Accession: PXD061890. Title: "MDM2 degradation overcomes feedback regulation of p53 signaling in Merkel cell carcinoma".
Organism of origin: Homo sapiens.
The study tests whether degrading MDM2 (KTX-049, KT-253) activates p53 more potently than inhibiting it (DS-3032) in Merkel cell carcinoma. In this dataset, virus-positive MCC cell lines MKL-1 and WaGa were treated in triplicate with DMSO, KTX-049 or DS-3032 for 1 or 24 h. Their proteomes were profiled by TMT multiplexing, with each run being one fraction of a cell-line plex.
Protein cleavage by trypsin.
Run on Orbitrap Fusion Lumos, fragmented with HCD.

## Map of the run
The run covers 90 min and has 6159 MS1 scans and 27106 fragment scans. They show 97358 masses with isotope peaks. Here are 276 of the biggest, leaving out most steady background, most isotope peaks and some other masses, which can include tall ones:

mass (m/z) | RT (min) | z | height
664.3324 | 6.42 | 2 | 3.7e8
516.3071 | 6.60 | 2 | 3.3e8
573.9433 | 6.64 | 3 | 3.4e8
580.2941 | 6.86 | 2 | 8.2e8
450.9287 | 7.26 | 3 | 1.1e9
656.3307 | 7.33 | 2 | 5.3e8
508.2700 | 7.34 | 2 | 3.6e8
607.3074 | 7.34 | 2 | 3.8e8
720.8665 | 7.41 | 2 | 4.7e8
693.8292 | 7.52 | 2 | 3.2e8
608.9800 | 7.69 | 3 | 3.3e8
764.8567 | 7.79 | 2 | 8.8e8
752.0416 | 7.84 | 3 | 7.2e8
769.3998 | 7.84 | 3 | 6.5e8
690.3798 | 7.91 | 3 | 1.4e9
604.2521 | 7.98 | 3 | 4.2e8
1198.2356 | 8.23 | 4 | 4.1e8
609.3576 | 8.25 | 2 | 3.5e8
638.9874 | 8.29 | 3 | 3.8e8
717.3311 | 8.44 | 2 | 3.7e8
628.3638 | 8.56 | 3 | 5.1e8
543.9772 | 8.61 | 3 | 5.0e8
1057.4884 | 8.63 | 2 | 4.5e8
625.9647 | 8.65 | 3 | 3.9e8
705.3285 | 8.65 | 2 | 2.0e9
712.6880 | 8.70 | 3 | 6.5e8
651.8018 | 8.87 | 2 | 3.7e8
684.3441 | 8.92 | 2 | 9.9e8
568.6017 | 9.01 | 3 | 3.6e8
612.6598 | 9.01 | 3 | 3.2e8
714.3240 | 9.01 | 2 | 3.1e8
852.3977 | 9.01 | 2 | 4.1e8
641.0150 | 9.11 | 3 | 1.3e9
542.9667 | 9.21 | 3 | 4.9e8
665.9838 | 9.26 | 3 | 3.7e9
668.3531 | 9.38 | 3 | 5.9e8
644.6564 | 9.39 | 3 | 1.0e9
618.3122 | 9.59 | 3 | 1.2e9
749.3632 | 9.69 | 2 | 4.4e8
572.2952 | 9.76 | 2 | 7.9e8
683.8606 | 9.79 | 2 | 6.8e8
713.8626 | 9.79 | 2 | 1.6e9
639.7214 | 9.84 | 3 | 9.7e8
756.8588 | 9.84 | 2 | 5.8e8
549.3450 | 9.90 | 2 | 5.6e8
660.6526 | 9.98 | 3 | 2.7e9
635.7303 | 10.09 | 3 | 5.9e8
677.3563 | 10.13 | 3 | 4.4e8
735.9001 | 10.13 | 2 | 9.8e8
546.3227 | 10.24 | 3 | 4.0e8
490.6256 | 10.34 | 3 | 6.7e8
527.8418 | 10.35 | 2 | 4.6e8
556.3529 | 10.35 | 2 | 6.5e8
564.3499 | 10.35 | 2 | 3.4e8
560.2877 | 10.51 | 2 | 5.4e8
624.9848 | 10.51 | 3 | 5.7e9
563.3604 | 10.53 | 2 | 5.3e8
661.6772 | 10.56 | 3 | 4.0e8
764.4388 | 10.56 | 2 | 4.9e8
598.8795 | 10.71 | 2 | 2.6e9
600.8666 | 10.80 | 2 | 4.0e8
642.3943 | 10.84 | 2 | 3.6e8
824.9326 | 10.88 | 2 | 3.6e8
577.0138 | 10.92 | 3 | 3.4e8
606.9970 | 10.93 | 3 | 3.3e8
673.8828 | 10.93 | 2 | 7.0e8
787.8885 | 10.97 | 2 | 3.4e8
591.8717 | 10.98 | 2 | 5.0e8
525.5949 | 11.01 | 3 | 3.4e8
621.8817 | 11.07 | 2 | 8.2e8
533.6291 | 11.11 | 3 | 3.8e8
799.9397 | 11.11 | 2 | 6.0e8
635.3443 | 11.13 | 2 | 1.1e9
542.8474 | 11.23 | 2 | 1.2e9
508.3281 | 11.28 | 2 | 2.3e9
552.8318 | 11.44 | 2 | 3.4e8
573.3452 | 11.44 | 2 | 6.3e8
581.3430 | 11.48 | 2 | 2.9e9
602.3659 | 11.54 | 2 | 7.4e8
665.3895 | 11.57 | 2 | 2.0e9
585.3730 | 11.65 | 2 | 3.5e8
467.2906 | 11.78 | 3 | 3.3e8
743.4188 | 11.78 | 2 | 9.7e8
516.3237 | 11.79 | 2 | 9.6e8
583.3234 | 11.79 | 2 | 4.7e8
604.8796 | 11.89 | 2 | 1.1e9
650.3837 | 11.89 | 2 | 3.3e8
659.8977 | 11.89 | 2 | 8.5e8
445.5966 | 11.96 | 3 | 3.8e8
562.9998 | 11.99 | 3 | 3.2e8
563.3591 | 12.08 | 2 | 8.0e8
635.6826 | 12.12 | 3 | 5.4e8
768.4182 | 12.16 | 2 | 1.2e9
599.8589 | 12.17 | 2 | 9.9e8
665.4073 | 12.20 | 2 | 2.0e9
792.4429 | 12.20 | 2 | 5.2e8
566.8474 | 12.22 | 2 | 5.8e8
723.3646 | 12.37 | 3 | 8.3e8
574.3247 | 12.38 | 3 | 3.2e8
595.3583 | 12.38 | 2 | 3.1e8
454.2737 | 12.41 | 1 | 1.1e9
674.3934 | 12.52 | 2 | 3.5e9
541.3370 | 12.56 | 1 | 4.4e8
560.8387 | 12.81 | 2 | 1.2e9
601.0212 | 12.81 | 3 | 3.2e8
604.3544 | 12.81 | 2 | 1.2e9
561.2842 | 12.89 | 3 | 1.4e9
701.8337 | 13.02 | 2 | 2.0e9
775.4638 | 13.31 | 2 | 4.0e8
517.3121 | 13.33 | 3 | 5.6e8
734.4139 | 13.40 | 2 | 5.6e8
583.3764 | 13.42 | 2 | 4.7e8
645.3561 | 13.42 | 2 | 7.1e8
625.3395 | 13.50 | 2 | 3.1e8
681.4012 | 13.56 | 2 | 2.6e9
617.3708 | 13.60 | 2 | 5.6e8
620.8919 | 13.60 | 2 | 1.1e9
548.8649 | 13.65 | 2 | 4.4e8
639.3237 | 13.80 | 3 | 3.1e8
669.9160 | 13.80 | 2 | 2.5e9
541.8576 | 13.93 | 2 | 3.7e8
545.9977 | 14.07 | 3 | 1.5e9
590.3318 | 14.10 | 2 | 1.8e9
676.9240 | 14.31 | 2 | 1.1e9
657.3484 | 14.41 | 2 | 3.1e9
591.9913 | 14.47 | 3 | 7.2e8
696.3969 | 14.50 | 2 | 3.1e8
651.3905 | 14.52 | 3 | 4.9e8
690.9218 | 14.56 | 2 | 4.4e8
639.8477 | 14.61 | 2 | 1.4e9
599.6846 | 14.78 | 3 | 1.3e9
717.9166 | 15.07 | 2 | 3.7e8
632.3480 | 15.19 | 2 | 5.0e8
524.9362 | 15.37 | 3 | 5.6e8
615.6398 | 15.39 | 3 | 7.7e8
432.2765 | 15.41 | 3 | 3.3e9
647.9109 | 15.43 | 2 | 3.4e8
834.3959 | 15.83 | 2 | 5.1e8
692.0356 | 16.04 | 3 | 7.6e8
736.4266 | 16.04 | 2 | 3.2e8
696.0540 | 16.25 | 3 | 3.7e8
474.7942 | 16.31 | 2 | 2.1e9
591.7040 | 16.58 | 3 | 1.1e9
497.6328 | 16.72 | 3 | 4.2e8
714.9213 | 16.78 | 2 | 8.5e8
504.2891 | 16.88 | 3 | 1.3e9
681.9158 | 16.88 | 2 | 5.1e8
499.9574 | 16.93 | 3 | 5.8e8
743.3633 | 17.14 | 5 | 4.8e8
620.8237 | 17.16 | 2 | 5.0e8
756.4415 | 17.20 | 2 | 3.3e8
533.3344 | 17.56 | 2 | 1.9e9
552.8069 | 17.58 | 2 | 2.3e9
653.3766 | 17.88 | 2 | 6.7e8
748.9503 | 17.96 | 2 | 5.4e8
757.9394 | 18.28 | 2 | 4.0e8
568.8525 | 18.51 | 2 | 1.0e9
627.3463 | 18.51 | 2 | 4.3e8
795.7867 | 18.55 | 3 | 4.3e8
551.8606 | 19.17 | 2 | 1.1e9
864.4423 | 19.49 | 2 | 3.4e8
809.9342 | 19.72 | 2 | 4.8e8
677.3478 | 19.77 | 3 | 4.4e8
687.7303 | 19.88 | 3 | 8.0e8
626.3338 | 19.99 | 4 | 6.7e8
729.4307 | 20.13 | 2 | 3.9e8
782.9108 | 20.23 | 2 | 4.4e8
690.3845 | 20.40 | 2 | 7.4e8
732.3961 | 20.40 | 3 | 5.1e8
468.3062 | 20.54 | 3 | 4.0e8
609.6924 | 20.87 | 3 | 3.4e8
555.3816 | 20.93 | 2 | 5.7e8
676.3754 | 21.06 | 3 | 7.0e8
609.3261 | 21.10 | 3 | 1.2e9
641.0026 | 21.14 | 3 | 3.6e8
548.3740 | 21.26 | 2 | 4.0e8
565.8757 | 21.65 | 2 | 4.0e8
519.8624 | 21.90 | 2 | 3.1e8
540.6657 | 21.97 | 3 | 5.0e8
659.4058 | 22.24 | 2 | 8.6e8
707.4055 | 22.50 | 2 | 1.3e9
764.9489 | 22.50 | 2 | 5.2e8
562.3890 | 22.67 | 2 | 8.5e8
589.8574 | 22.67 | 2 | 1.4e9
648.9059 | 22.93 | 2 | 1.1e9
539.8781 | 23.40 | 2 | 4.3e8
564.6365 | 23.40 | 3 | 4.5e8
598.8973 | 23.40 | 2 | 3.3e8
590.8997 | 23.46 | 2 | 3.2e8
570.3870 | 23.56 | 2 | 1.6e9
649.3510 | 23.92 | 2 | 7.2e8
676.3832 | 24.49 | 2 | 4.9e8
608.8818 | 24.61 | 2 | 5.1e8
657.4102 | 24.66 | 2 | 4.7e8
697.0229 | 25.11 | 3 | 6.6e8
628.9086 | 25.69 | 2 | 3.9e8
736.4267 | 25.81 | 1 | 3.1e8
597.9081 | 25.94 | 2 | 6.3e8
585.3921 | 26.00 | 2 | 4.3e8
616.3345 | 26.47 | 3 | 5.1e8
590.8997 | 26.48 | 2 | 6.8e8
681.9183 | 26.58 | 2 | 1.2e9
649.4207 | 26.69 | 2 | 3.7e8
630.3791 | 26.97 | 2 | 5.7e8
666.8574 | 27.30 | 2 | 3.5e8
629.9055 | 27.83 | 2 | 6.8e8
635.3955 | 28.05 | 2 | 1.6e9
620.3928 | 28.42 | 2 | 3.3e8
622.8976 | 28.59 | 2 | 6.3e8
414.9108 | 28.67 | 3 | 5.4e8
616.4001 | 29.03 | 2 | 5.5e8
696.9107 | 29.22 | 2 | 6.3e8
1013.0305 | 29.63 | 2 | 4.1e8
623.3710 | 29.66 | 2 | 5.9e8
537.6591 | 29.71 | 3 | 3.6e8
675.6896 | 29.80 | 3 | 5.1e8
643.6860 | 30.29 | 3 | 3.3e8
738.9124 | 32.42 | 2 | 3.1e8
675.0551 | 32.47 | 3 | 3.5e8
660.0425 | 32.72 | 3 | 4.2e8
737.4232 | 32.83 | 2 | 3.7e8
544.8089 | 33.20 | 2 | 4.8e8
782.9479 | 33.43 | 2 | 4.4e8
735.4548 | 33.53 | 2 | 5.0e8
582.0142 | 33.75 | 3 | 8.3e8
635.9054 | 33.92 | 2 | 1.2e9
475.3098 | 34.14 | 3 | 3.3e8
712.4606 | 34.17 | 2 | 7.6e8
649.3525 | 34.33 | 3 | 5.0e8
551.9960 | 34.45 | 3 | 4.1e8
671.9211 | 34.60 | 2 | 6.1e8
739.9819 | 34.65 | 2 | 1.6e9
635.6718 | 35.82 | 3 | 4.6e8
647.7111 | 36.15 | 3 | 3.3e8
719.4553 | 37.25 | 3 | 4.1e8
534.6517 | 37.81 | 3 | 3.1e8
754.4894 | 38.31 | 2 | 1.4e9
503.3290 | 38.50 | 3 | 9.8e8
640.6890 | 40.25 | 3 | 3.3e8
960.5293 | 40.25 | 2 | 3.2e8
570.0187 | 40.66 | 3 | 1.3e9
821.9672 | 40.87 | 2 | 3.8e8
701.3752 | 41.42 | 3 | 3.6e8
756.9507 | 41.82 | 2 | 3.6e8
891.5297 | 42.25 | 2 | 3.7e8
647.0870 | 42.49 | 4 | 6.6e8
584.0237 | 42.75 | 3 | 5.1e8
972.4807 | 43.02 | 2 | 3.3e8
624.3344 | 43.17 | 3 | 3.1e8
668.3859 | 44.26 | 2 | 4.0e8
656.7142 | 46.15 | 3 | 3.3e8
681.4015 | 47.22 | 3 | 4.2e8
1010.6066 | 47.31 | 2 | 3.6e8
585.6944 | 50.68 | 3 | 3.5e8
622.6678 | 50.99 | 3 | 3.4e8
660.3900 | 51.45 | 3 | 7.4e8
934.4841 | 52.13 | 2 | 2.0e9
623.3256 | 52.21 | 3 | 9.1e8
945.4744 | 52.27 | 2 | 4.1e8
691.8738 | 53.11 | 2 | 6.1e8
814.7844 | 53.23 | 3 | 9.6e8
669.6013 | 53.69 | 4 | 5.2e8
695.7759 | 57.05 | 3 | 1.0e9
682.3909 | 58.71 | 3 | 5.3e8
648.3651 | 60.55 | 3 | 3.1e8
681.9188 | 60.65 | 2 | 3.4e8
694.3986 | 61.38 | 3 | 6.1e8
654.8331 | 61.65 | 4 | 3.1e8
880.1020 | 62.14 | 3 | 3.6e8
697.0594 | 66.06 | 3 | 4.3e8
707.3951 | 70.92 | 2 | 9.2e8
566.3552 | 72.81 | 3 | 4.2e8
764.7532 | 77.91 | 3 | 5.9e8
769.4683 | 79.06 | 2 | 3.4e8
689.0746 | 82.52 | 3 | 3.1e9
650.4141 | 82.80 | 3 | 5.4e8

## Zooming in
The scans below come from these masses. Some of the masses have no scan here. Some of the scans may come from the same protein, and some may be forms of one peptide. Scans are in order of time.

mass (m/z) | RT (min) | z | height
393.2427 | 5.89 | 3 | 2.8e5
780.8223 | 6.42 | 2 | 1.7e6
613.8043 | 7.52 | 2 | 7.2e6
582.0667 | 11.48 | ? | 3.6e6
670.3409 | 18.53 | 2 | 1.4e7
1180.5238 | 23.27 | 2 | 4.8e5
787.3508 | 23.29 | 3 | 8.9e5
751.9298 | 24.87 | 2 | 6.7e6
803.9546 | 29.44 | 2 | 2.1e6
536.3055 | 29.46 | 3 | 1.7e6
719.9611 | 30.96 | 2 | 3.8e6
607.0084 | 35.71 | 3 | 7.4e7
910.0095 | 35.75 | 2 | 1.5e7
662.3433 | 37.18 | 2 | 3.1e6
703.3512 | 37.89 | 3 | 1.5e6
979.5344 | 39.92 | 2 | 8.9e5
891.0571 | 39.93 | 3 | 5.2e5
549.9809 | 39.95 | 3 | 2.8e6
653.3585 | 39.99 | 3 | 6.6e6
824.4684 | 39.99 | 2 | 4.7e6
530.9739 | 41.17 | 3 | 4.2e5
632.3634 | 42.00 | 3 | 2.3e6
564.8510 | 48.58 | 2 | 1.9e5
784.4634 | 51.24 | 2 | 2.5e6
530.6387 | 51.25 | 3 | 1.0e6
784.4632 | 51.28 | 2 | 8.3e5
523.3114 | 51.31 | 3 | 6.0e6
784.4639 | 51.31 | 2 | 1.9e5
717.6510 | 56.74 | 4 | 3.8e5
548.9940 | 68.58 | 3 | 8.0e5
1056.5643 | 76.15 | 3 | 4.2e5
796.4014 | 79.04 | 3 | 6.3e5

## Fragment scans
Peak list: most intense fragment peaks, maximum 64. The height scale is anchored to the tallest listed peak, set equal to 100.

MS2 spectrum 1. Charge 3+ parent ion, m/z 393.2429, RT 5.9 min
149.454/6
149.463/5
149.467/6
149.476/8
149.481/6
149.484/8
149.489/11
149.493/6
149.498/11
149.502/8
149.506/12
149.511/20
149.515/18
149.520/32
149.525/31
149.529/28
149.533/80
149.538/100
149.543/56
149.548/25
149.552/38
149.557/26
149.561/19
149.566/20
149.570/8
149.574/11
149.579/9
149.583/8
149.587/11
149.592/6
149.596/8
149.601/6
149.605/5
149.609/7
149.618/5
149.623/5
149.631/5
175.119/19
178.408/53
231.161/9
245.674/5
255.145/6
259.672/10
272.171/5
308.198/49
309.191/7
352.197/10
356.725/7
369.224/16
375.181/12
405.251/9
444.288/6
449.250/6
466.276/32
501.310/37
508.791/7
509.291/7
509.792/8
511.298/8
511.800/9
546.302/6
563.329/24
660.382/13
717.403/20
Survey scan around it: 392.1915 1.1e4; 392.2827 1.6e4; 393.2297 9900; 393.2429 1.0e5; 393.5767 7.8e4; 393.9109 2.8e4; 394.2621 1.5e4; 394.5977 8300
Likeliest peptide: (tmtpro)-RGPPPPPR (secure, 99%)
Protein: RNA-binding motif protein, X chromosome (RBMX, P38159) (or a close relative)
Fragment matches: y1 (175.119); b1(2+) (231.161); y2-NH3 (255.145); b2(2+) (259.672); y2 (272.171); b3(2+) (308.198); y3-NH3 (352.197); b4(2+) (356.725); y3 (369.224); b5(2+) (405.251); y4-NH3 (449.250); y4 (466.276); b2-NH3 (501.310); y5-NH3 (546.302); y5 (563.329); y6 (660.382); y7 (717.403)

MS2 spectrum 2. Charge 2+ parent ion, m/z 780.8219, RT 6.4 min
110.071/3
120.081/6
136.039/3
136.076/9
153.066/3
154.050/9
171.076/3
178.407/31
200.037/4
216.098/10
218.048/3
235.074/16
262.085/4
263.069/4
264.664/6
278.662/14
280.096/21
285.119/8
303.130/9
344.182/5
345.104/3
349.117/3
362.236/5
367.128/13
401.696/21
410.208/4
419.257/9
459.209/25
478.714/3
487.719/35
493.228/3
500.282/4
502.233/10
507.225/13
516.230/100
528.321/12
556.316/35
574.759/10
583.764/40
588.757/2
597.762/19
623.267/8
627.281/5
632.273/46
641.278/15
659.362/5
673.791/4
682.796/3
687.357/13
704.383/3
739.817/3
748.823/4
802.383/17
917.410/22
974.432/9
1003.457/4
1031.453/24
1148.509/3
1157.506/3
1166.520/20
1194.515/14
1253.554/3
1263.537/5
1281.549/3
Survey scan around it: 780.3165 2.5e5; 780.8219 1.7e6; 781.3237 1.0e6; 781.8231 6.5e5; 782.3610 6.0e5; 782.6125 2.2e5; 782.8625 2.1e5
Likeliest peptide: (tmtpro)-GGHMDDGGYSM(ox)N (secure, 99%)
Protein: RNA-binding motif protein, X chromosome (RBMX, P38159) (or a close relative)
Fragment matches: imm(H) (110.071); imm(Y) (136.076); y2-CH4SO (216.098); int SM(ox) (235.074); y2-H2O (262.085); y2-NH3 (263.069); y2 (280.096); y3-CH4SO (303.130); int DDGG (345.104); y3-H2O (349.117); b1 (362.236); y3 (367.128); b2 (419.257); b6(2+) (459.209); b7-H2O(2+) (478.714); b7(2+) (487.719); b8-H2O(2+) (507.225); b8(2+) (516.230); a3 (528.321); b3 (556.316); b9-H2O(2+) (588.757); b9(2+) (597.762); b10-H2O(2+) (632.273); b10(2+) (641.278); a4 (659.362); b4 (687.357); prec-CH4SO(2+) (748.823); b5 (802.383); b6 (917.410); b7 (974.432); a8 (1003.457); b8 (1031.453); a9 (1166.520); b9 (1194.515); a10 (1253.554); b10-H2O (1263.537); b10 (1281.549)

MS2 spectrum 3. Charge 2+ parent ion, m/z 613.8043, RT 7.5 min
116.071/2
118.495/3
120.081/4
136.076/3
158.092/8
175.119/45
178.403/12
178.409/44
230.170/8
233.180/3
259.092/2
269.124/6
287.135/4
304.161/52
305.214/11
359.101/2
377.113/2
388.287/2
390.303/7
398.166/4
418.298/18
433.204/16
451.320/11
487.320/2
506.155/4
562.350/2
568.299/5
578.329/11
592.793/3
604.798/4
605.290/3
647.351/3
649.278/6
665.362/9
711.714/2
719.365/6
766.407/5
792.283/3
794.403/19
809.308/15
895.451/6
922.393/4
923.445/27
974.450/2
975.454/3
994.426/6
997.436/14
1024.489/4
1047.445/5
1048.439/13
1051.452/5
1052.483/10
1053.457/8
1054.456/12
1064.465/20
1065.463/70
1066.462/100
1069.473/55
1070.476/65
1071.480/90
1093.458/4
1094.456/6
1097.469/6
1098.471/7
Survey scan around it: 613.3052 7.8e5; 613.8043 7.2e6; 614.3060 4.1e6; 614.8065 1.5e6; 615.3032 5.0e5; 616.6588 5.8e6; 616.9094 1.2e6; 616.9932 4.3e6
Likeliest peptide: (tmtpro)-IC(cam)SEEER (secure, 99%)
Protein: MICOS complex subunit MIC19 (CHCHD3, Q9NX63)
Fragment matches: y1-NH3 (158.092); y1 (175.119); y2-NH3 (287.135); y2 (304.161); tag ion (305.214); int C(cam)SE-H2O (359.101); int C(cam)SE (377.113); a1 (390.303); b1 (418.298); y3 (433.204); int C(cam)SEE (506.155); b2 (578.329); prec-H2O(2+) (604.798); prec-NH3(2+) (605.290); b3-H2O (647.351); y5 (649.278); b3 (665.362); a4 (766.407); y6-NH3 (792.283); b4 (794.403); y6 (809.308); a5 (895.451); b5 (923.445); a6 (1024.489); b6 (1052.483)

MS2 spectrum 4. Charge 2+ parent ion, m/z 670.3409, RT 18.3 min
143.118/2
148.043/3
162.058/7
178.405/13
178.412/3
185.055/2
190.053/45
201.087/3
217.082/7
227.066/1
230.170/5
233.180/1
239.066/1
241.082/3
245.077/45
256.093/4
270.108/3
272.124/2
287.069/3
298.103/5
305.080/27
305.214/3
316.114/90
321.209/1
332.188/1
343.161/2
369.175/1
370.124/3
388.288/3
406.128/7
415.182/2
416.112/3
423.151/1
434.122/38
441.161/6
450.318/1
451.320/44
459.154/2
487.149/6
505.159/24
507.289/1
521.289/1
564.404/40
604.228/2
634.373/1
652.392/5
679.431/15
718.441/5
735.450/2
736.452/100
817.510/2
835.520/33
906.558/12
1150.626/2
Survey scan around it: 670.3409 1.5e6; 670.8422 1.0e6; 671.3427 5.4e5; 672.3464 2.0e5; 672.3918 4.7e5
Likeliest peptide: (ac)-M(ox)DEAVGDLK(tmtpro) (secure, 99%)
Protein: Pachytene checkpoint protein 2 homolog (TRIP13, Q15645)
Fragment matches: a1 (162.058); b1 (190.053); int EA (201.087); int DE-CO (217.082); int DE-H2O (227.066); b2-CH4SO (241.082); int DE (245.077); int VGD (272.124); b2-H2O (287.069); int DEA-H2O (298.103); b2 (305.080); tag ion (305.214); int DEA (316.114); int AVGD (343.161); b3-CH4SO (370.124); a3 (406.128); int DEAV (415.182); b3-H2O (416.112); b3 (434.122); b4-CH4SO (441.161); y1 (451.320); b4-H2O (487.149); b4 (505.159); y2 (564.404); b5 (604.228); y3 (679.431); y4-H2O (718.441); y4 (736.452); y5-H2O (817.510); y5 (835.520); y6 (906.558); y8 (1150.626)

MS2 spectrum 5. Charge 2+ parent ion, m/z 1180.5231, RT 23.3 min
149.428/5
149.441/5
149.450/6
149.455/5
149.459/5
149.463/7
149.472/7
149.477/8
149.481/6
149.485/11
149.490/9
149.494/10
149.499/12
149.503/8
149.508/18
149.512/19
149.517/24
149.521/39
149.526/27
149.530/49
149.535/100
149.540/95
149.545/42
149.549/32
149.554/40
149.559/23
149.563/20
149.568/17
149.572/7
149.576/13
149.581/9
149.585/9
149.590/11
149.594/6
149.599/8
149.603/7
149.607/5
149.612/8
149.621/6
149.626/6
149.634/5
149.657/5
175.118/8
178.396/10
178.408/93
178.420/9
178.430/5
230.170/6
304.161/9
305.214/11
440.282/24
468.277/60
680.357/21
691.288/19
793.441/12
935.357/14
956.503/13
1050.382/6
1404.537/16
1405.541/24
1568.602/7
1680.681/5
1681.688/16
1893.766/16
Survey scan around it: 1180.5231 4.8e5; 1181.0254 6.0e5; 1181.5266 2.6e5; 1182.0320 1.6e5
Likeliest peptide: (tmtpro)-YPDLYPQEDEDEEEER (secure, 99%)
Protein: Mitochondrial intermembrane space import and assembly protein 40 (CHCHD4, Q8N4Q1)
Fragment matches: y1 (175.118); y2 (304.161); tag ion (305.214); a1 (440.282); b1 (468.277); b3 (680.357); y5 (691.288); b4 (793.441); y7 (935.357); b5 (956.503); y8 (1050.382); y11 (1404.537); y11 iso1 (1405.541); y13 (1680.681)

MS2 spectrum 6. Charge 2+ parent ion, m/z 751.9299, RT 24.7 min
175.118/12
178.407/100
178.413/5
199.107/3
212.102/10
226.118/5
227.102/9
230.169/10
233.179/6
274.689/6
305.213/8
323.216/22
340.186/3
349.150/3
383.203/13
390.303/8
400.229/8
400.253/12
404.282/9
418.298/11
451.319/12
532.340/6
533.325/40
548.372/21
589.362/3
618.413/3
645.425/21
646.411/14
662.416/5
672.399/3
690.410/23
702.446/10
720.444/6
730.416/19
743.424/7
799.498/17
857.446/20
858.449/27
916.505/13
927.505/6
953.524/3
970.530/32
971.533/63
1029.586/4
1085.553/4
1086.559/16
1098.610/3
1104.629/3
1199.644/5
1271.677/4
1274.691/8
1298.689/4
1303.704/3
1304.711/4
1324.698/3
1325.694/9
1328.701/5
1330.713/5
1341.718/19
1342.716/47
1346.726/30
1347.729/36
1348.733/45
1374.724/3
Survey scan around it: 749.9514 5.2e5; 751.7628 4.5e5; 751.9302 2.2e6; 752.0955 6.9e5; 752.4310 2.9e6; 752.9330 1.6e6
Likeliest peptide: (tmtpro)-LDIPTGTTPQR (secure, 99%)
Protein: Kinesin-like protein KIF11 (KIF11, P52732)
Fragment matches: y1 (175.118); tag ion (305.213); y3-NH3 (383.203); a1 (390.303); y3 (400.229); b1 (418.298); b2 (533.325); a3 (618.413); b3 (646.411); y8 (857.446); y9 (970.530); y10 (1085.553)
Likely co-fragmented peptide: (tmtpro)-VQGTPELSQPNPGPPK(tmtpro) (3+, m/z 752.09): y1 (451.319); b2 (532.340); y2 (548.372); b3 (589.362); y3 (645.425); b4 (690.410); y4 (702.446); y5 (799.498); b6 (916.505); b7 (1029.586)

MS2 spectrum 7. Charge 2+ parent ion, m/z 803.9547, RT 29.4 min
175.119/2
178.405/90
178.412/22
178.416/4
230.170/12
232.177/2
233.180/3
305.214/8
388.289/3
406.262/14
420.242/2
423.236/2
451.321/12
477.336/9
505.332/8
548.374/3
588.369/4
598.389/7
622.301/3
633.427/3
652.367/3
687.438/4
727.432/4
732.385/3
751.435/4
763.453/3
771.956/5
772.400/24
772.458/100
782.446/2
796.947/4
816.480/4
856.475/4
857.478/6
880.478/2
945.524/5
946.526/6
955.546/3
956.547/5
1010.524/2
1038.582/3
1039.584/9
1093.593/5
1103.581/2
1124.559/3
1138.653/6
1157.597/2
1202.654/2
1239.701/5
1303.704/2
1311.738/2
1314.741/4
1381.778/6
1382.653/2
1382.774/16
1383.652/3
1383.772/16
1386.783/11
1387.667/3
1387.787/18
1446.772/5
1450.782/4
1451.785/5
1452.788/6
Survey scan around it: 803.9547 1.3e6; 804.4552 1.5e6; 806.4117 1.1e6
Likeliest peptide: (tmtpro)-TVM(ox)VEEFK(tmtpro) (probable, 90%)
Protein: Poly(A) polymerase gamma (PAPOLG, Q9BWT3)
Fragment matches: tag ion (305.214); b1 (406.262); y1 (451.321); a2 (477.336); b2 (505.332); b3-CH4SO (588.369); y2 (598.389); b3 (652.367); b4-CH4SO (687.438); y3 (727.432); b4 (751.435); prec-CH4SO(2+) (771.956); b5-CH4SO (816.480); y4 (856.475); b5 (880.478); b6-CH4SO (945.524); b6-CH4SO iso1 (946.526); y5 (955.546); y6-CH4SO (1038.582)

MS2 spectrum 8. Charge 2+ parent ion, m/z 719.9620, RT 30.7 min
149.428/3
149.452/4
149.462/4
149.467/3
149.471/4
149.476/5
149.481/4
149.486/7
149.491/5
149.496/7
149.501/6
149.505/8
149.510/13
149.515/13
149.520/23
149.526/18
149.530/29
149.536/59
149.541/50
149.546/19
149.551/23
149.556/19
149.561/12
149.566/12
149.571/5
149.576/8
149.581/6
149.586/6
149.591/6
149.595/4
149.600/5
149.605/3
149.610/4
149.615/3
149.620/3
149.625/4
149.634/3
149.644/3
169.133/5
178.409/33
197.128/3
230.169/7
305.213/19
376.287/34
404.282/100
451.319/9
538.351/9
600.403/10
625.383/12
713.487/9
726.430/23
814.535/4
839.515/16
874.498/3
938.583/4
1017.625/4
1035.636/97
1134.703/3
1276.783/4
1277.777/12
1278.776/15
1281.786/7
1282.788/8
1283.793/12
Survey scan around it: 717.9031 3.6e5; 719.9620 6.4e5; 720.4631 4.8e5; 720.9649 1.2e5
Likeliest peptide: (tmtpro)-VPVITSSK(tmtpro) (secure, 99%)
Protein: BTB/POZ domain-containing adapter for CUL3-mediated RhoA degradation protein 3 (KCTD10, Q9H3F6)
Fragment matches: tag ion (305.213); a1 (376.287); b1 (404.282); y1 (451.319); y2 (538.351); b3 (600.403); y3 (625.383); b4 (713.487); y4 (726.430); b5 (814.535); y5 (839.515); y6 (938.583); y7-H2O (1017.625); y7 (1035.636)

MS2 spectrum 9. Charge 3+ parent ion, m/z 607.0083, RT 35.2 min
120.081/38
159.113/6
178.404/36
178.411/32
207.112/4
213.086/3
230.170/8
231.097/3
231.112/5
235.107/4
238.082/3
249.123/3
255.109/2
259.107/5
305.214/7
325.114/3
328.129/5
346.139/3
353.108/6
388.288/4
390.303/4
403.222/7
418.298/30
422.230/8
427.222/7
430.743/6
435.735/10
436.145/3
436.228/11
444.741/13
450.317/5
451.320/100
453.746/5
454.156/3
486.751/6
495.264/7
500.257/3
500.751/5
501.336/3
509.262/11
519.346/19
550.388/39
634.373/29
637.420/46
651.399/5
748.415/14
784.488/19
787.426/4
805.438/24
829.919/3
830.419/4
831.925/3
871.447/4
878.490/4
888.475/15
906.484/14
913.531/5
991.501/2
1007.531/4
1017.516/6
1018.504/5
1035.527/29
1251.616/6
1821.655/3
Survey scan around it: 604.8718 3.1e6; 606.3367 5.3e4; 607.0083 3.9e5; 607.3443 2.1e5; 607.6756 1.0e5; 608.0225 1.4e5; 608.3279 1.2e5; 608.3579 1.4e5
Likeliest peptide: (tmtpro)-LTDNGTEFSVK(tmtpro) (secure, 99%)
Protein: Kinesin-like protein KIF11 (KIF11, P52732)
Fragment matches: imm(F) (120.081); int FS-CO (207.112); int TE-H2O (213.086); int TE (231.097); int FS (235.107); tag ion (305.214); a1 (390.303); b1 (418.298); y1 (451.320); b2-H2O (501.336); b2 (519.346); y2 (550.388); b3 (634.373); y3 (637.420); b4 (748.415); y4 (784.488); b5-H2O (787.426); b5 (805.438); a6 (878.490); b6-H2O (888.475); b6 (906.484); y5 (913.531); a7 (1007.531); b7-H2O (1017.516); b7-NH3 (1018.504); b7 (1035.527); b9-H2O (1251.616)

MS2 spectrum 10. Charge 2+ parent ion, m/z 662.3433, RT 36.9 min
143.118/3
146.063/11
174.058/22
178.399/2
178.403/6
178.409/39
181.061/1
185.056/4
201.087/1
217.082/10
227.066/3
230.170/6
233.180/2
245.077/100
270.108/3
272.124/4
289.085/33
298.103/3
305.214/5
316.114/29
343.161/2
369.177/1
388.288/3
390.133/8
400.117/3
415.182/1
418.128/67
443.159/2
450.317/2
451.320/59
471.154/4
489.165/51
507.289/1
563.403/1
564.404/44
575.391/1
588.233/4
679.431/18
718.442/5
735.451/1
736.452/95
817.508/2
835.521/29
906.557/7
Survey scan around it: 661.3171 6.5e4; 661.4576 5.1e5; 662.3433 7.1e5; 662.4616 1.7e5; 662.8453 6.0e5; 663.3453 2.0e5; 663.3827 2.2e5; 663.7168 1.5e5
Relative to scan 4, this peptide measures about 16.00 Da lighter. Shared peaks include scan 4's y1, y2, y3, y4, y5 and y6. Moved by the same mass: that scan's b1 to 174.058, b2 to 289.085, b3 to 418.128, b4 to 489.165, b5 to 588.233.
Likeliest peptide: (ac)-MDEAVGDLK(tmtpro) (secure, 99%)
Protein: Pachytene checkpoint protein 2 homolog (TRIP13, Q15645)
Fragment matches: a1 (146.063); b1 (174.058); int EA (201.087); int DE-CO (217.082); int DE-H2O (227.066); int DE (245.077); int VGD (272.124); b2 (289.085); int DEA-H2O (298.103); tag ion (305.214); int DEA (316.114); int AVGD (343.161); a3 (390.133); b3-H2O (400.117); int DEAV (415.182); b3 (418.128); y1 (451.320); b4-H2O (471.154); b4 (489.165); y2 (564.404); b5 (588.233); y3 (679.431); y4-H2O (718.442); y4 (736.452); y5-H2O (817.508); y5 (835.521); y6 (906.557)

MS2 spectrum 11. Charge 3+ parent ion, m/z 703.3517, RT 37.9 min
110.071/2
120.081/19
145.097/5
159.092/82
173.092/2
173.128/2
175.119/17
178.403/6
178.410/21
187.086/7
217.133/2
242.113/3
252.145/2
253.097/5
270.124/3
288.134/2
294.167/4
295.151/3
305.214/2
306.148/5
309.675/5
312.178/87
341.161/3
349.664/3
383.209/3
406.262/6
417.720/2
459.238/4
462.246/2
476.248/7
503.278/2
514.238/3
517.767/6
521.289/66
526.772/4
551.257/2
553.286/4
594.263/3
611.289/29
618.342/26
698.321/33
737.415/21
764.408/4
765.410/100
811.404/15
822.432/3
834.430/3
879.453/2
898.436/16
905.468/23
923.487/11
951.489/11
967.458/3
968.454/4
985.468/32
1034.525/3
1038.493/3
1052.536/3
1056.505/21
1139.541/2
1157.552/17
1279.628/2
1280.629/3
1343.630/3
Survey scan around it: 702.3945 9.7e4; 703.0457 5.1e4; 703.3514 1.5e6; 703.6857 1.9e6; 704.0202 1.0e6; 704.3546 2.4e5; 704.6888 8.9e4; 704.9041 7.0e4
Likeliest peptide: (tmtpro)-TDPFWTASSLSPSDHR (secure, 99%)
Protein: Glycerophosphodiester phosphodiesterase domain-containing protein 5 (GDPD5, Q8WTR4)
Fragment matches: imm(H) (110.071); imm(F) (120.081); int TA-CO (145.097); imm(W) (159.092); int TA (173.092); y1 (175.119); int WT-H2O (270.124); int WT (288.134); y2-H2O (294.167); y2-NH3 (295.151); tag ion (305.214); y5(2+) (306.148); y2 (312.178); y6(2+) (349.664); b1 (406.262); b2-H2O (503.278); y4 (514.238); b2 (521.289); y5-NH3 (594.263); y5 (611.289); b3 (618.342); y6 (698.321); a4 (737.415); b4 (765.410); y7 (811.404); y8 (898.436); b5 (951.489); b15(2+) (967.458); y9 (985.468); b6-H2O (1034.525); y10-H2O (1038.493); b6 (1052.536); y10 (1056.505); y11-H2O (1139.541); y11 (1157.552); b9-H2O (1279.628); b9-H2O iso1 (1280.629); y12 (1343.630)

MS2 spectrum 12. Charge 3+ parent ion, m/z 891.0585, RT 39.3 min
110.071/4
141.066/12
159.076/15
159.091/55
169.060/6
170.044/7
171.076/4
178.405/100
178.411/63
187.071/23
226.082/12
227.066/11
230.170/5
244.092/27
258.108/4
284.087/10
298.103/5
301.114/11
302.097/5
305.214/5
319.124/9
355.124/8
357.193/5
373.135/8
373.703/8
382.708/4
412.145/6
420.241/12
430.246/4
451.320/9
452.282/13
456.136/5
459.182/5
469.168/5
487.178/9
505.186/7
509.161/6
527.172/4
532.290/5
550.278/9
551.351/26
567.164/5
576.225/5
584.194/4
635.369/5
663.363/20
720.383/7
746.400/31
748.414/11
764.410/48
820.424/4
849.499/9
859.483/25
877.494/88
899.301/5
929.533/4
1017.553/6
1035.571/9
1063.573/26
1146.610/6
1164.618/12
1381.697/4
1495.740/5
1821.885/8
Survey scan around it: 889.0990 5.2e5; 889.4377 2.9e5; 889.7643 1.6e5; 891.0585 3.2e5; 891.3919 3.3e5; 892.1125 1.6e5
Likeliest peptide: unassigned

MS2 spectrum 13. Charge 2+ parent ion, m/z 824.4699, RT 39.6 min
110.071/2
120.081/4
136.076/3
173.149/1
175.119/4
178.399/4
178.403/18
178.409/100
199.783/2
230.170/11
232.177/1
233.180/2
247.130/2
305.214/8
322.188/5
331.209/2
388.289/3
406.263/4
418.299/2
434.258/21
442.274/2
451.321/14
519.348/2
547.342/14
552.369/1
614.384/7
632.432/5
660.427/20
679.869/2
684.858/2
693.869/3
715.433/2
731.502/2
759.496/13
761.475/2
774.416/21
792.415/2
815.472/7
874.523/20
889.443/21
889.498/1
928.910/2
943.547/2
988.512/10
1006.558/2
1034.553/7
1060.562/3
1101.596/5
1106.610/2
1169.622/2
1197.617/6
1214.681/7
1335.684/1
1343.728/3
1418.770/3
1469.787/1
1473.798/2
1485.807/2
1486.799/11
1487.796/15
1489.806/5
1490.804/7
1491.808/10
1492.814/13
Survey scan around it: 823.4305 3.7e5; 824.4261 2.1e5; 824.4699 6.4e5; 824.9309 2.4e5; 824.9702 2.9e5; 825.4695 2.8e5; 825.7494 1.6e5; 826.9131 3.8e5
Likeliest peptide: (tmtpro)-ELLVDC(cam)YK(tmtpro) (secure, 99%)
Protein: Protein phosphatase 1 regulatory subunit 14B (PPP1R14B, Q96C90) (or a close relative)
Fragment matches: imm(Y) (136.076); tag ion (305.214); a1 (406.263); b1 (434.258); y1 (451.321); a2 (519.348); b2 (547.342); y2 (614.384); a3 (632.432); b3 (660.427); a4 (731.502); b4 (759.496); y3 (774.416); b5 (874.523); y4 (889.443); y5 (988.512); a6 (1006.558); b6 (1034.553); y6 (1101.596); a7 (1169.622); b7 (1197.617); y7 (1214.681)

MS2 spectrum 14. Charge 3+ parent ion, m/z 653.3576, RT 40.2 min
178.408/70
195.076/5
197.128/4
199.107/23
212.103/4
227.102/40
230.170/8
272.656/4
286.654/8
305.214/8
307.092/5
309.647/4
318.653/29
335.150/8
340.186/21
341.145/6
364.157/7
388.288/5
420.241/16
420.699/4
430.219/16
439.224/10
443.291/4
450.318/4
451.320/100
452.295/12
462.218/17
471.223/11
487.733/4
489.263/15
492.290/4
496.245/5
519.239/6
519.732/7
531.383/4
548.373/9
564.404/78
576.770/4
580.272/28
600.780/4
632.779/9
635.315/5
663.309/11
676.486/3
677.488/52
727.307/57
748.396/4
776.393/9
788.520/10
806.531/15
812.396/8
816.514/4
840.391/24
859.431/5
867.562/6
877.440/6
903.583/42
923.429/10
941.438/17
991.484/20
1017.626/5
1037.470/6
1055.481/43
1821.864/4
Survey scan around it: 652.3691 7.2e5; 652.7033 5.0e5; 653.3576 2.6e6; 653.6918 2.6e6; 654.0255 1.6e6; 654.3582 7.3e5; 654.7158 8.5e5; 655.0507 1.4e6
Likeliest peptide: (tmtpro)-DC(cam)M(ox)LTNPELLK(tmtpro) (secure, 99%)
Protein: Gamma-tubulin complex component 2 (TUBGCP2, Q9BSJ2)
Fragment matches: int PE-CO (199.107); int NP (212.103); int PE (227.102); tag ion (305.214); int PEL (340.186); int NPE (341.145); b1 (420.241); y5-H2O(2+) (443.291); y1 (451.320); y5(2+) (452.295); y2 (564.404); b2 (580.272); b3-CH4SO (663.309); y3 (677.488); b3 (727.307); b4-CH4SO (776.393); y4-H2O (788.520); y4 (806.531); a4 (812.396); b4 (840.391); b5-CH4SO (877.440); y5 (903.583); b5-H2O (923.429); b5 (941.438); b6-CH4SO (991.484); y6 (1017.626); b6-H2O (1037.470); b6 (1055.481)

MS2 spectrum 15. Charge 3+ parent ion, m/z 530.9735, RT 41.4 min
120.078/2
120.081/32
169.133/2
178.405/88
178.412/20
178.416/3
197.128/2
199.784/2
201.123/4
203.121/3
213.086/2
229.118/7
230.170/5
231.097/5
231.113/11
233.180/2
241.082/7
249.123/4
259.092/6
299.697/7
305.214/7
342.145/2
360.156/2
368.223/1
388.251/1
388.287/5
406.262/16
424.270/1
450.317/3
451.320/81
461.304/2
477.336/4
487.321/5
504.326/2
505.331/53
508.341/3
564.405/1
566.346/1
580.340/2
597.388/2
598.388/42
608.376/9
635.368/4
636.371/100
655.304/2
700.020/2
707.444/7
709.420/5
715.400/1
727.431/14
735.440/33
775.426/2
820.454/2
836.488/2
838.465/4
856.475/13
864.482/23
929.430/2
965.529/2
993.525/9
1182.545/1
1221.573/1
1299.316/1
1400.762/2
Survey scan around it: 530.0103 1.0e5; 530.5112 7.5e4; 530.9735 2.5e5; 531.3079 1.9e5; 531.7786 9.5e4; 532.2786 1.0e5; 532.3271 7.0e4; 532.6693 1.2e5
Compared with scan 7, this peptide measures about 16.00 Da lighter. The peaks in common include scan 7's b1, b2, y1, y2, y3 and y4. Shifted by that mass: that scan's b3 to 636.371, b4 to 735.440, b5 to 864.482.
Likeliest peptide: (tmtpro)-TVMVEEFK(tmtpro) (secure, 99%)
Protein: Poly(A) polymerase gamma (PAPOLG, Q9BWT3)
Fragment matches: imm(F) (120.081); int VE-CO (201.123); int VE (229.118); int EE-CO (231.097); int EE-H2O (241.082); int EE (259.092); y2(2+) (299.697); tag ion (305.214); int MVE-H2O (342.145); int MVE (360.156); b1 (406.262); y1 (451.320); a2 (477.336); b2-H2O (487.321); b2 (505.331); y2 (598.388); a3 (608.376); b3 (636.371); a4 (707.444); y3-H2O (709.420); y3 (727.431); b4 (735.440); a5 (836.488); y4-H2O (838.465); y4 (856.475); b5 (864.482); a6 (965.529); b6 (993.525)

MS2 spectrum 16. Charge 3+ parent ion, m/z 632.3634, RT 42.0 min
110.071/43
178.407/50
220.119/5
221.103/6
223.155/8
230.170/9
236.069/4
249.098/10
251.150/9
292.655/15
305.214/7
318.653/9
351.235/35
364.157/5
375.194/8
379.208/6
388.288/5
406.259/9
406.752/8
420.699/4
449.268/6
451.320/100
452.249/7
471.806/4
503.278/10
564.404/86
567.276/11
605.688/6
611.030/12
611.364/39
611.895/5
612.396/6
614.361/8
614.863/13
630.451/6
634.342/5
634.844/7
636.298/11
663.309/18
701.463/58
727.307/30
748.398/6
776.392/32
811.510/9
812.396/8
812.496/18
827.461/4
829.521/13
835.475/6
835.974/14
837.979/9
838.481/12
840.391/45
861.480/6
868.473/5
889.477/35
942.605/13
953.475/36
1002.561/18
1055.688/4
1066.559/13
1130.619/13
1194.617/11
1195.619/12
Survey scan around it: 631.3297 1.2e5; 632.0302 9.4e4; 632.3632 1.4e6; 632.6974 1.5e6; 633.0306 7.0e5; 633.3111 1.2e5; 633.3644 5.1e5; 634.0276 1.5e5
Likeliest peptide: (tmtpro)-M(ox)DC(cam)LLLQHLK(tmtpro) (secure, 99%)
Protein: Actin-related protein 8 (ACTR8, Q9H981)
Fragment matches: imm(H) (110.071); int HL-CO (223.155); int HL (251.150); tag ion (305.214); y3(2+) (351.235); int LQH (379.208); y4-NH3(2+) (406.752); y1 (451.320); b1 (452.249); y5(2+) (471.806); b2-CH4SO (503.278); y2 (564.404); b2 (567.276); prec-CH4SO(3+) (611.030); b3-CH4SO (663.309); y3 (701.463); b3 (727.307); b4-CH4SO (776.392); y4-H2O (811.510); a4 (812.396); y4-NH3 (812.496); y4 (829.521); b4 (840.391); b5-CH4SO (889.477); y5 (942.605); b5 (953.475); b6-CH4SO (1002.561); y6 (1055.688); b6 (1066.559); b7-CH4SO (1130.619); b7 (1194.617); b7 iso1 (1195.619)

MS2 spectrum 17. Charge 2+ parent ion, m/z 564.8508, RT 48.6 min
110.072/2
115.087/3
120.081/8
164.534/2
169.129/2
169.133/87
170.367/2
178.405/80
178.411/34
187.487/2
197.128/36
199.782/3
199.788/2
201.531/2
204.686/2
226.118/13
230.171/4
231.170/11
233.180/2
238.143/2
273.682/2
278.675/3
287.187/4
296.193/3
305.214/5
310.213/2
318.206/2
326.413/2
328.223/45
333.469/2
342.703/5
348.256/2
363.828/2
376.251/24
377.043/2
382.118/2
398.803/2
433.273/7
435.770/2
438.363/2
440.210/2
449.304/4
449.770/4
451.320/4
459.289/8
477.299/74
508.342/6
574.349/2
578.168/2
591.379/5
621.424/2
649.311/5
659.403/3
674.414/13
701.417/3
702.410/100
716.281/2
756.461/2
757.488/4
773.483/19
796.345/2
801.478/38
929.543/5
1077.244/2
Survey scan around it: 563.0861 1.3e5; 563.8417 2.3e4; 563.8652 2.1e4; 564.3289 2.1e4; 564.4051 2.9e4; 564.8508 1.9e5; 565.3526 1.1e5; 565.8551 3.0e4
Likeliest peptide: (tmtpro)-ATPQVPVL (secure, 99%)
Protein: Gamma-tubulin complex component 2 (TUBGCP2, Q9BSJ2)
Fragment matches: int VP-CO (169.133); int VP (197.128); int PQ (226.118); y2 (231.170); tag ion (305.214); y3-H2O (310.213); y3 (328.223); a1 (348.256); b1 (376.251); a2 (449.304); b2-H2O (459.289); b2 (477.299); b3 (574.349); a4 (674.414); b4 (702.410); a5 (773.483); b5 (801.478)

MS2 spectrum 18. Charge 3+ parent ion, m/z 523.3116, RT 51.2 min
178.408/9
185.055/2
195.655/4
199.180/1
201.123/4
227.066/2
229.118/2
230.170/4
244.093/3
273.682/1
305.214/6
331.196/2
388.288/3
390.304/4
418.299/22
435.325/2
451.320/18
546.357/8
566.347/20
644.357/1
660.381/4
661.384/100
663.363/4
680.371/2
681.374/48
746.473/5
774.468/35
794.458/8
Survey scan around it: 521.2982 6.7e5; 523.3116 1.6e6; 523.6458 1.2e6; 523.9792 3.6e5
Likeliest peptide: (tmtpro)-IQDLIDDK(tmtpro) (secure, 99%)
Protein: Pachytene checkpoint protein 2 homolog (TRIP13, Q15645)
Fragment matches: int DL-CO (201.123); int DL (229.118); int QD (244.093); tag ion (305.214); a1 (390.304); b1 (418.299); y1 (451.320); b2 (546.357); y2 (566.347); b3-NH3 (644.357); b3 (661.384); y3-H2O (663.363); y3 (681.374); a4 (746.473); b4 (774.468); y4 (794.458)

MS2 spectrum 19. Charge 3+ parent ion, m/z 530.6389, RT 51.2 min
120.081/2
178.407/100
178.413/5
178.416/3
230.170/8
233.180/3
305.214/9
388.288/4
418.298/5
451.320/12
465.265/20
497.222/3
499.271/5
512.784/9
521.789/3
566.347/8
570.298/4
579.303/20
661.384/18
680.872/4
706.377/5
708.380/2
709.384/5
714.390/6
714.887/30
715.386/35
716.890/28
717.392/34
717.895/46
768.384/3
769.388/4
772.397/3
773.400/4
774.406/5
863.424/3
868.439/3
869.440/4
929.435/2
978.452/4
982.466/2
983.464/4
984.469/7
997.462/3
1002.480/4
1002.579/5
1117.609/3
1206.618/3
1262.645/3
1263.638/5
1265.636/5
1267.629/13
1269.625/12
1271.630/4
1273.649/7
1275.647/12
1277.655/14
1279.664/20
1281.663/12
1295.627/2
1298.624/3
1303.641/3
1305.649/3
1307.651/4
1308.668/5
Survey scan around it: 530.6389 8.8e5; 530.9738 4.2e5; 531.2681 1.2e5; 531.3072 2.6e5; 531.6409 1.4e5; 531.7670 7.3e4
Likeliest peptide: (tmtpro)-IQDLIDDK(tmtpro) + a sodium ion in place of a proton (+21.982 Da) (site open) (uncertain, 40%) / something else (uncertain, 60%)
Protein: Pachytene checkpoint protein 2 homolog (TRIP13, Q15645), if the peptide is right
Fragment matches: tag ion (305.214); b1 (418.298); y1 (451.320); y5(2+) (465.265); y2 (566.347); b3 (661.384)

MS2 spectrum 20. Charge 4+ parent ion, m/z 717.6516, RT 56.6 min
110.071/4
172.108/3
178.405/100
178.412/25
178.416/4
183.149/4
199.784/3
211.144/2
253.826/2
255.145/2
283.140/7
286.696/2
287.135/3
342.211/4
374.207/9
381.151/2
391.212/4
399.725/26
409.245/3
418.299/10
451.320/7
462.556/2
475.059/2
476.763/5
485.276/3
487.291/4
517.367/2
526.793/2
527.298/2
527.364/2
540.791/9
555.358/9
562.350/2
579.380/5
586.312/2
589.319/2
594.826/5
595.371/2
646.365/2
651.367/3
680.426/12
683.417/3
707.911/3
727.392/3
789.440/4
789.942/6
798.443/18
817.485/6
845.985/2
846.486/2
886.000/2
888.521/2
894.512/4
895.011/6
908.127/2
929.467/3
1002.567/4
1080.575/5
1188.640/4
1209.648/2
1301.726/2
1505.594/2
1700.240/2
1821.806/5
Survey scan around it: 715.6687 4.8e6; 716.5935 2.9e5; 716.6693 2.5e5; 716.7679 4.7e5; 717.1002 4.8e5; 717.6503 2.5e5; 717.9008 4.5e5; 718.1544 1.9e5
Likeliest peptide: (tmtpro)-LHQDPGQPLYILWNAHTQK(tmtpro) (secure, 99%)
Protein: C-myc promoter-binding protein (DENND4A, Q7Z401)
Fragment matches: imm(H) (110.071); int PL-CO (183.149); int PL (211.144); int PGQ (283.140); b3(2+) (342.211); int PLY (374.207); int HQD (381.151); b4-NH3(2+) (391.212); b4(2+) (399.725); y4(2+) (409.245); b1 (418.299); y1 (451.320); b6(2+) (476.763); int PLYI (487.291); int ILWN (527.298); a2 (527.364); b7(2+) (540.791); b2 (555.358); y2-NH3 (562.350); y2 (579.380); y7-NH3(2+) (586.312); b8(2+) (589.319); y7(2+) (594.826); y8(2+) (651.367); y3 (680.426); b3 (683.417); y9(2+) (707.911); b10(2+) (727.392); y10(2+) (789.440); y10(2+) iso1 (789.942); b4 (798.443); y4 (817.485); y11(2+) (845.985); y11(2+) iso1 (846.486); y12-NH3(2+) (886.000); y5 (888.521); y12(2+) (894.512); y12(2+) iso1 (895.011); y6 (1002.567); b7 (1080.575); y7 (1188.640); y8 (1301.726)

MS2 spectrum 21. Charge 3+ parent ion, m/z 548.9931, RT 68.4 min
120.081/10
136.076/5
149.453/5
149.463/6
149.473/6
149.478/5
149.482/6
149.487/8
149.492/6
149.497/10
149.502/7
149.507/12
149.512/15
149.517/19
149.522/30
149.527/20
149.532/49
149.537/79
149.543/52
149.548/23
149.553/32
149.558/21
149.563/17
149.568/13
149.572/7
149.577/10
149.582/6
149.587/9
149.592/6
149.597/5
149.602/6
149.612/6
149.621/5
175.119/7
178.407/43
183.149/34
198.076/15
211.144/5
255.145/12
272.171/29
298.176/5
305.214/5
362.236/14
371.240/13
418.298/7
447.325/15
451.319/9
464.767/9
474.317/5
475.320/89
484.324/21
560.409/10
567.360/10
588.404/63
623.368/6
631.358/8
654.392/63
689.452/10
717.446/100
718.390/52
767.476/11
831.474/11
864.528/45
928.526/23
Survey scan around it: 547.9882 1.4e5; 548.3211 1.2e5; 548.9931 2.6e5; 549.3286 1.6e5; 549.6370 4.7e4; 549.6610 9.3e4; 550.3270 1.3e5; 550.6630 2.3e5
Likeliest peptide: (tmtpro)-GLIEPISM(ox)IVPR (secure, 99%)
Protein: Coronin-2B (CORO2B, Q9UQ03)
Fragment matches: y1 (175.119); y2-NH3 (255.145); y2 (272.171); int PIS (298.176); tag ion (305.214); b1 (362.236); y3 (371.240); a2 (447.325); y8(2+) (464.767); b2 (475.320); y4 (484.324); a3 (560.409); y5-CH4SO (567.360); b3 (588.404); y5 (631.358); y6-CH4SO (654.392); a4 (689.452); b4 (717.446); y6 (718.390); y7-CH4SO (767.476); y7 (831.474); y8-CH4SO (864.528); y8 (928.526)

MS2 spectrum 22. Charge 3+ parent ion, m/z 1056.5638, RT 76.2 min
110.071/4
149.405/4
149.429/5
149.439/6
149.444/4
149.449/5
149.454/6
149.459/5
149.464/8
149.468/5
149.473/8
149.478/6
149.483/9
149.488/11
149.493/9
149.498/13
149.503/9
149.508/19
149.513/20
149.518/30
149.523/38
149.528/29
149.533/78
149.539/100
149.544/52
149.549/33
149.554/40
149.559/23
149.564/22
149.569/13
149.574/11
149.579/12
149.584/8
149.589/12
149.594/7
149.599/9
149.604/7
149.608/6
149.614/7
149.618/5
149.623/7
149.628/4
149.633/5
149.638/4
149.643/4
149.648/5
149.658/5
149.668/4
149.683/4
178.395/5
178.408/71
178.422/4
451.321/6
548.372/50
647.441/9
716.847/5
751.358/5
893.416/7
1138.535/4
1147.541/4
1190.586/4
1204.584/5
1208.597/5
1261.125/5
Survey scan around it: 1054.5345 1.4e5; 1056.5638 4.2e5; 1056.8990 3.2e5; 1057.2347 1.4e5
Likeliest peptide: (tmtpro)-EESQDTLTHSSPSFNLDTLLVPK(tmtpro) at M+1 (favoured, 75%) / something else (outside chance, 25%)
Protein: C-myc promoter-binding protein (DENND4A, Q7Z401), if the peptide is right
Fragment matches: imm(H) (110.071); y1 (451.321); y2 (548.372); y3 (647.441); b10(2+) (716.847); b11-H2O(2+) (751.358); b5 (893.416); b18-H2O(2+) (1138.535); b18(2+) (1147.541); b8-H2O (1190.586); b8 (1208.597)

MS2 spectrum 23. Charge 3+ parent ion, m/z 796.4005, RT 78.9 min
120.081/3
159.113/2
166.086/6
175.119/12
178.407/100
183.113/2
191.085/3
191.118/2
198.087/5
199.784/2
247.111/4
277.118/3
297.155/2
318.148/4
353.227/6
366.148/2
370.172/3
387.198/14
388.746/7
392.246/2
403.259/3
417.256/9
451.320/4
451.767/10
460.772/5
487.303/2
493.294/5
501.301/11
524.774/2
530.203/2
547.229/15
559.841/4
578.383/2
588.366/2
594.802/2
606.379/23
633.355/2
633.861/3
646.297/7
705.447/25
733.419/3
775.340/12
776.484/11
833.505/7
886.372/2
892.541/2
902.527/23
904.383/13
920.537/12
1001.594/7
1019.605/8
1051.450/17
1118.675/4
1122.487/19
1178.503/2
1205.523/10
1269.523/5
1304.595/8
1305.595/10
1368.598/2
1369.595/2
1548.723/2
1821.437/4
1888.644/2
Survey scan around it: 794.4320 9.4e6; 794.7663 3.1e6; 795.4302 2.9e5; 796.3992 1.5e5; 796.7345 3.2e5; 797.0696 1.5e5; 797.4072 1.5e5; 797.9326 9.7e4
Likeliest peptide: (tmtpro)-STLVAGSVVM(ox)AFEEVC(cam)PDR (secure, 99%)
Protein: AP-3 complex subunit beta-1 (AP3B1, O00203)
Fragment matches: imm(F) (120.081); y1 (175.119); int VM(ox) (247.111); int FE (277.118); int VM(ox)A (318.148); int M(ox)AF (366.148); y3-NH3 (370.172); y3 (387.198); b1 (392.246); b2 (493.294); y4-NH3 (530.203); y4 (547.229); a3 (578.383); b3-H2O (588.366); b3 (606.379); y5 (646.297); b4 (705.447); y6 (775.340); b5 (776.484); b6 (833.505); y7-H2O (886.372); a7 (892.541); b7-H2O (902.527); y7 (904.383); b7 (920.537); b8-H2O (1001.594); b8 (1019.605); y8 (1051.450); b9 (1118.675); y9 (1122.487); y10-CH4SO (1205.523); y10 (1269.523); y11-CH4SO (1304.595); y11-CH4SO iso1 (1305.595); y11 (1368.598); y11 iso1 (1369.595)

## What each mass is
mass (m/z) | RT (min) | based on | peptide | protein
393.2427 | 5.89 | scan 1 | (tmtpro)-RGPPPPPR | RBMX (or a close relative)
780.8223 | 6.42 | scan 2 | (tmtpro)-GGHMDDGGYSM(ox)N | RBMX (or a close relative)
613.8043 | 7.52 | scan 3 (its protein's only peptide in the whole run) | (tmtpro)-IC(cam)SEEER | CHCHD3 (rests on one peptide)
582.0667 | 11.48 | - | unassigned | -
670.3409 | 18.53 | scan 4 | (ac)-M(ox)DEAVGDLK(tmtpro) | TRIP13
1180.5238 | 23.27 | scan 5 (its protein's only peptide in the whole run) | (tmtpro)-YPDLYPQEDEDEEEER | CHCHD4 (rests on one peptide)
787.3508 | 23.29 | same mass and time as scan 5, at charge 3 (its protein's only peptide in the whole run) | (tmtpro)-YPDLYPQEDEDEEEER | CHCHD4 (rests on one peptide)
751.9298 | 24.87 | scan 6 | (tmtpro)-LDIPTGTTPQR | KIF11
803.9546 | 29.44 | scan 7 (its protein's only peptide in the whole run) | (tmtpro)-TVM(ox)VEEFK(tmtpro) | PAPOLG (rests on one peptide)
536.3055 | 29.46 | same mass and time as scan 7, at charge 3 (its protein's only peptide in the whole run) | (tmtpro)-TVM(ox)VEEFK(tmtpro) | PAPOLG (rests on one peptide)
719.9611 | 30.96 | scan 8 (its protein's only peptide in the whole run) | (tmtpro)-VPVITSSK(tmtpro) | KCTD10 (rests on one peptide)
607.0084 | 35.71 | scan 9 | (tmtpro)-LTDNGTEFSVK(tmtpro) | KIF11
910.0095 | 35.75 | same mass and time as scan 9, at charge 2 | (tmtpro)-LTDNGTEFSVK(tmtpro) | KIF11
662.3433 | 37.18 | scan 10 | (ac)-MDEAVGDLK(tmtpro) | TRIP13
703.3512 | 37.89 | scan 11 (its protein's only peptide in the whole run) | (tmtpro)-TDPFWTASSLSPSDHR | GDPD5 (rests on one peptide)
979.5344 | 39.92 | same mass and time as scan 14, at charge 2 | (tmtpro)-DC(cam)M(ox)LTNPELLK(tmtpro) | TUBGCP2
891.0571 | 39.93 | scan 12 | unassigned | -
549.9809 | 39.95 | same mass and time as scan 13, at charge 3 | (tmtpro)-ELLVDC(cam)YK(tmtpro) | PPP1R14B (or a close relative)
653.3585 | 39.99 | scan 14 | (tmtpro)-DC(cam)M(ox)LTNPELLK(tmtpro) | TUBGCP2
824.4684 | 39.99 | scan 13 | (tmtpro)-ELLVDC(cam)YK(tmtpro) | PPP1R14B (or a close relative)
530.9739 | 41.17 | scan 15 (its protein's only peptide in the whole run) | (tmtpro)-TVMVEEFK(tmtpro) | PAPOLG (rests on one peptide)
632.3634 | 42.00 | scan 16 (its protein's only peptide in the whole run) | (tmtpro)-M(ox)DC(cam)LLLQHLK(tmtpro) | ACTR8 (rests on one peptide)
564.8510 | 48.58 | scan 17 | (tmtpro)-ATPQVPVL | TUBGCP2
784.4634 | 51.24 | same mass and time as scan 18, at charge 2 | (tmtpro)-IQDLIDDK(tmtpro) | TRIP13
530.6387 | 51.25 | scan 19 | (tmtpro)-IQDLIDDK(tmtpro) with a sodium ion in place of a proton (+21.982 Da); the site is not settled (only a guess) | TRIP13, if the peptide is right
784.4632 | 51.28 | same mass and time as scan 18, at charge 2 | (tmtpro)-IQDLIDDK(tmtpro) | TRIP13
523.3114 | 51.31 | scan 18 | (tmtpro)-IQDLIDDK(tmtpro) | TRIP13
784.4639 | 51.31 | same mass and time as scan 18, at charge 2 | (tmtpro)-IQDLIDDK(tmtpro) | TRIP13
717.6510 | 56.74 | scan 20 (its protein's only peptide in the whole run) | (tmtpro)-LHQDPGQPLYILWNAHTQK(tmtpro) | DENND4A (rests on one peptide)
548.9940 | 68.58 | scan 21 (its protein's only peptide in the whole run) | (tmtpro)-GLIEPISM(ox)IVPR | CORO2B (rests on one peptide)
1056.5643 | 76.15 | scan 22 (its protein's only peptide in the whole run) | (tmtpro)-EESQDTLTHSSPSFNLDTLLVPK(tmtpro) at M+1 (uncertain) | DENND4A, if the peptide is right (rests on one peptide)
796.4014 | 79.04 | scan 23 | (tmtpro)-STLVAGSVVM(ox)AFEEVC(cam)PDR | AP3B1

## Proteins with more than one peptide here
- Scans 1 and 2: 2 peptides of RNA-binding motif protein, X chromosome (RBMX, P38159). These scans cover residues 94-101 and 126-137 of its 391 residues. Each could also come from a close relative.
- Scans 4, 10 and 18: 2 peptides of Pachytene checkpoint protein 2 homolog (TRIP13, Q15645). These scans cover residues 1-9 and 236-243 of its 432 residues. Scan 19 may belong here too.
- Scans 6 and 9: 2 peptides of Kinesin-like protein KIF11 (KIF11, P52732). These scans cover residues 147-157 and 919-929 of its 1056 residues.
- Scans 14 and 17: 2 peptides of Gamma-tubulin complex component 2 (TUBGCP2, Q9BSJ2). These scans cover residues 736-746 and 880-887 of its 902 residues.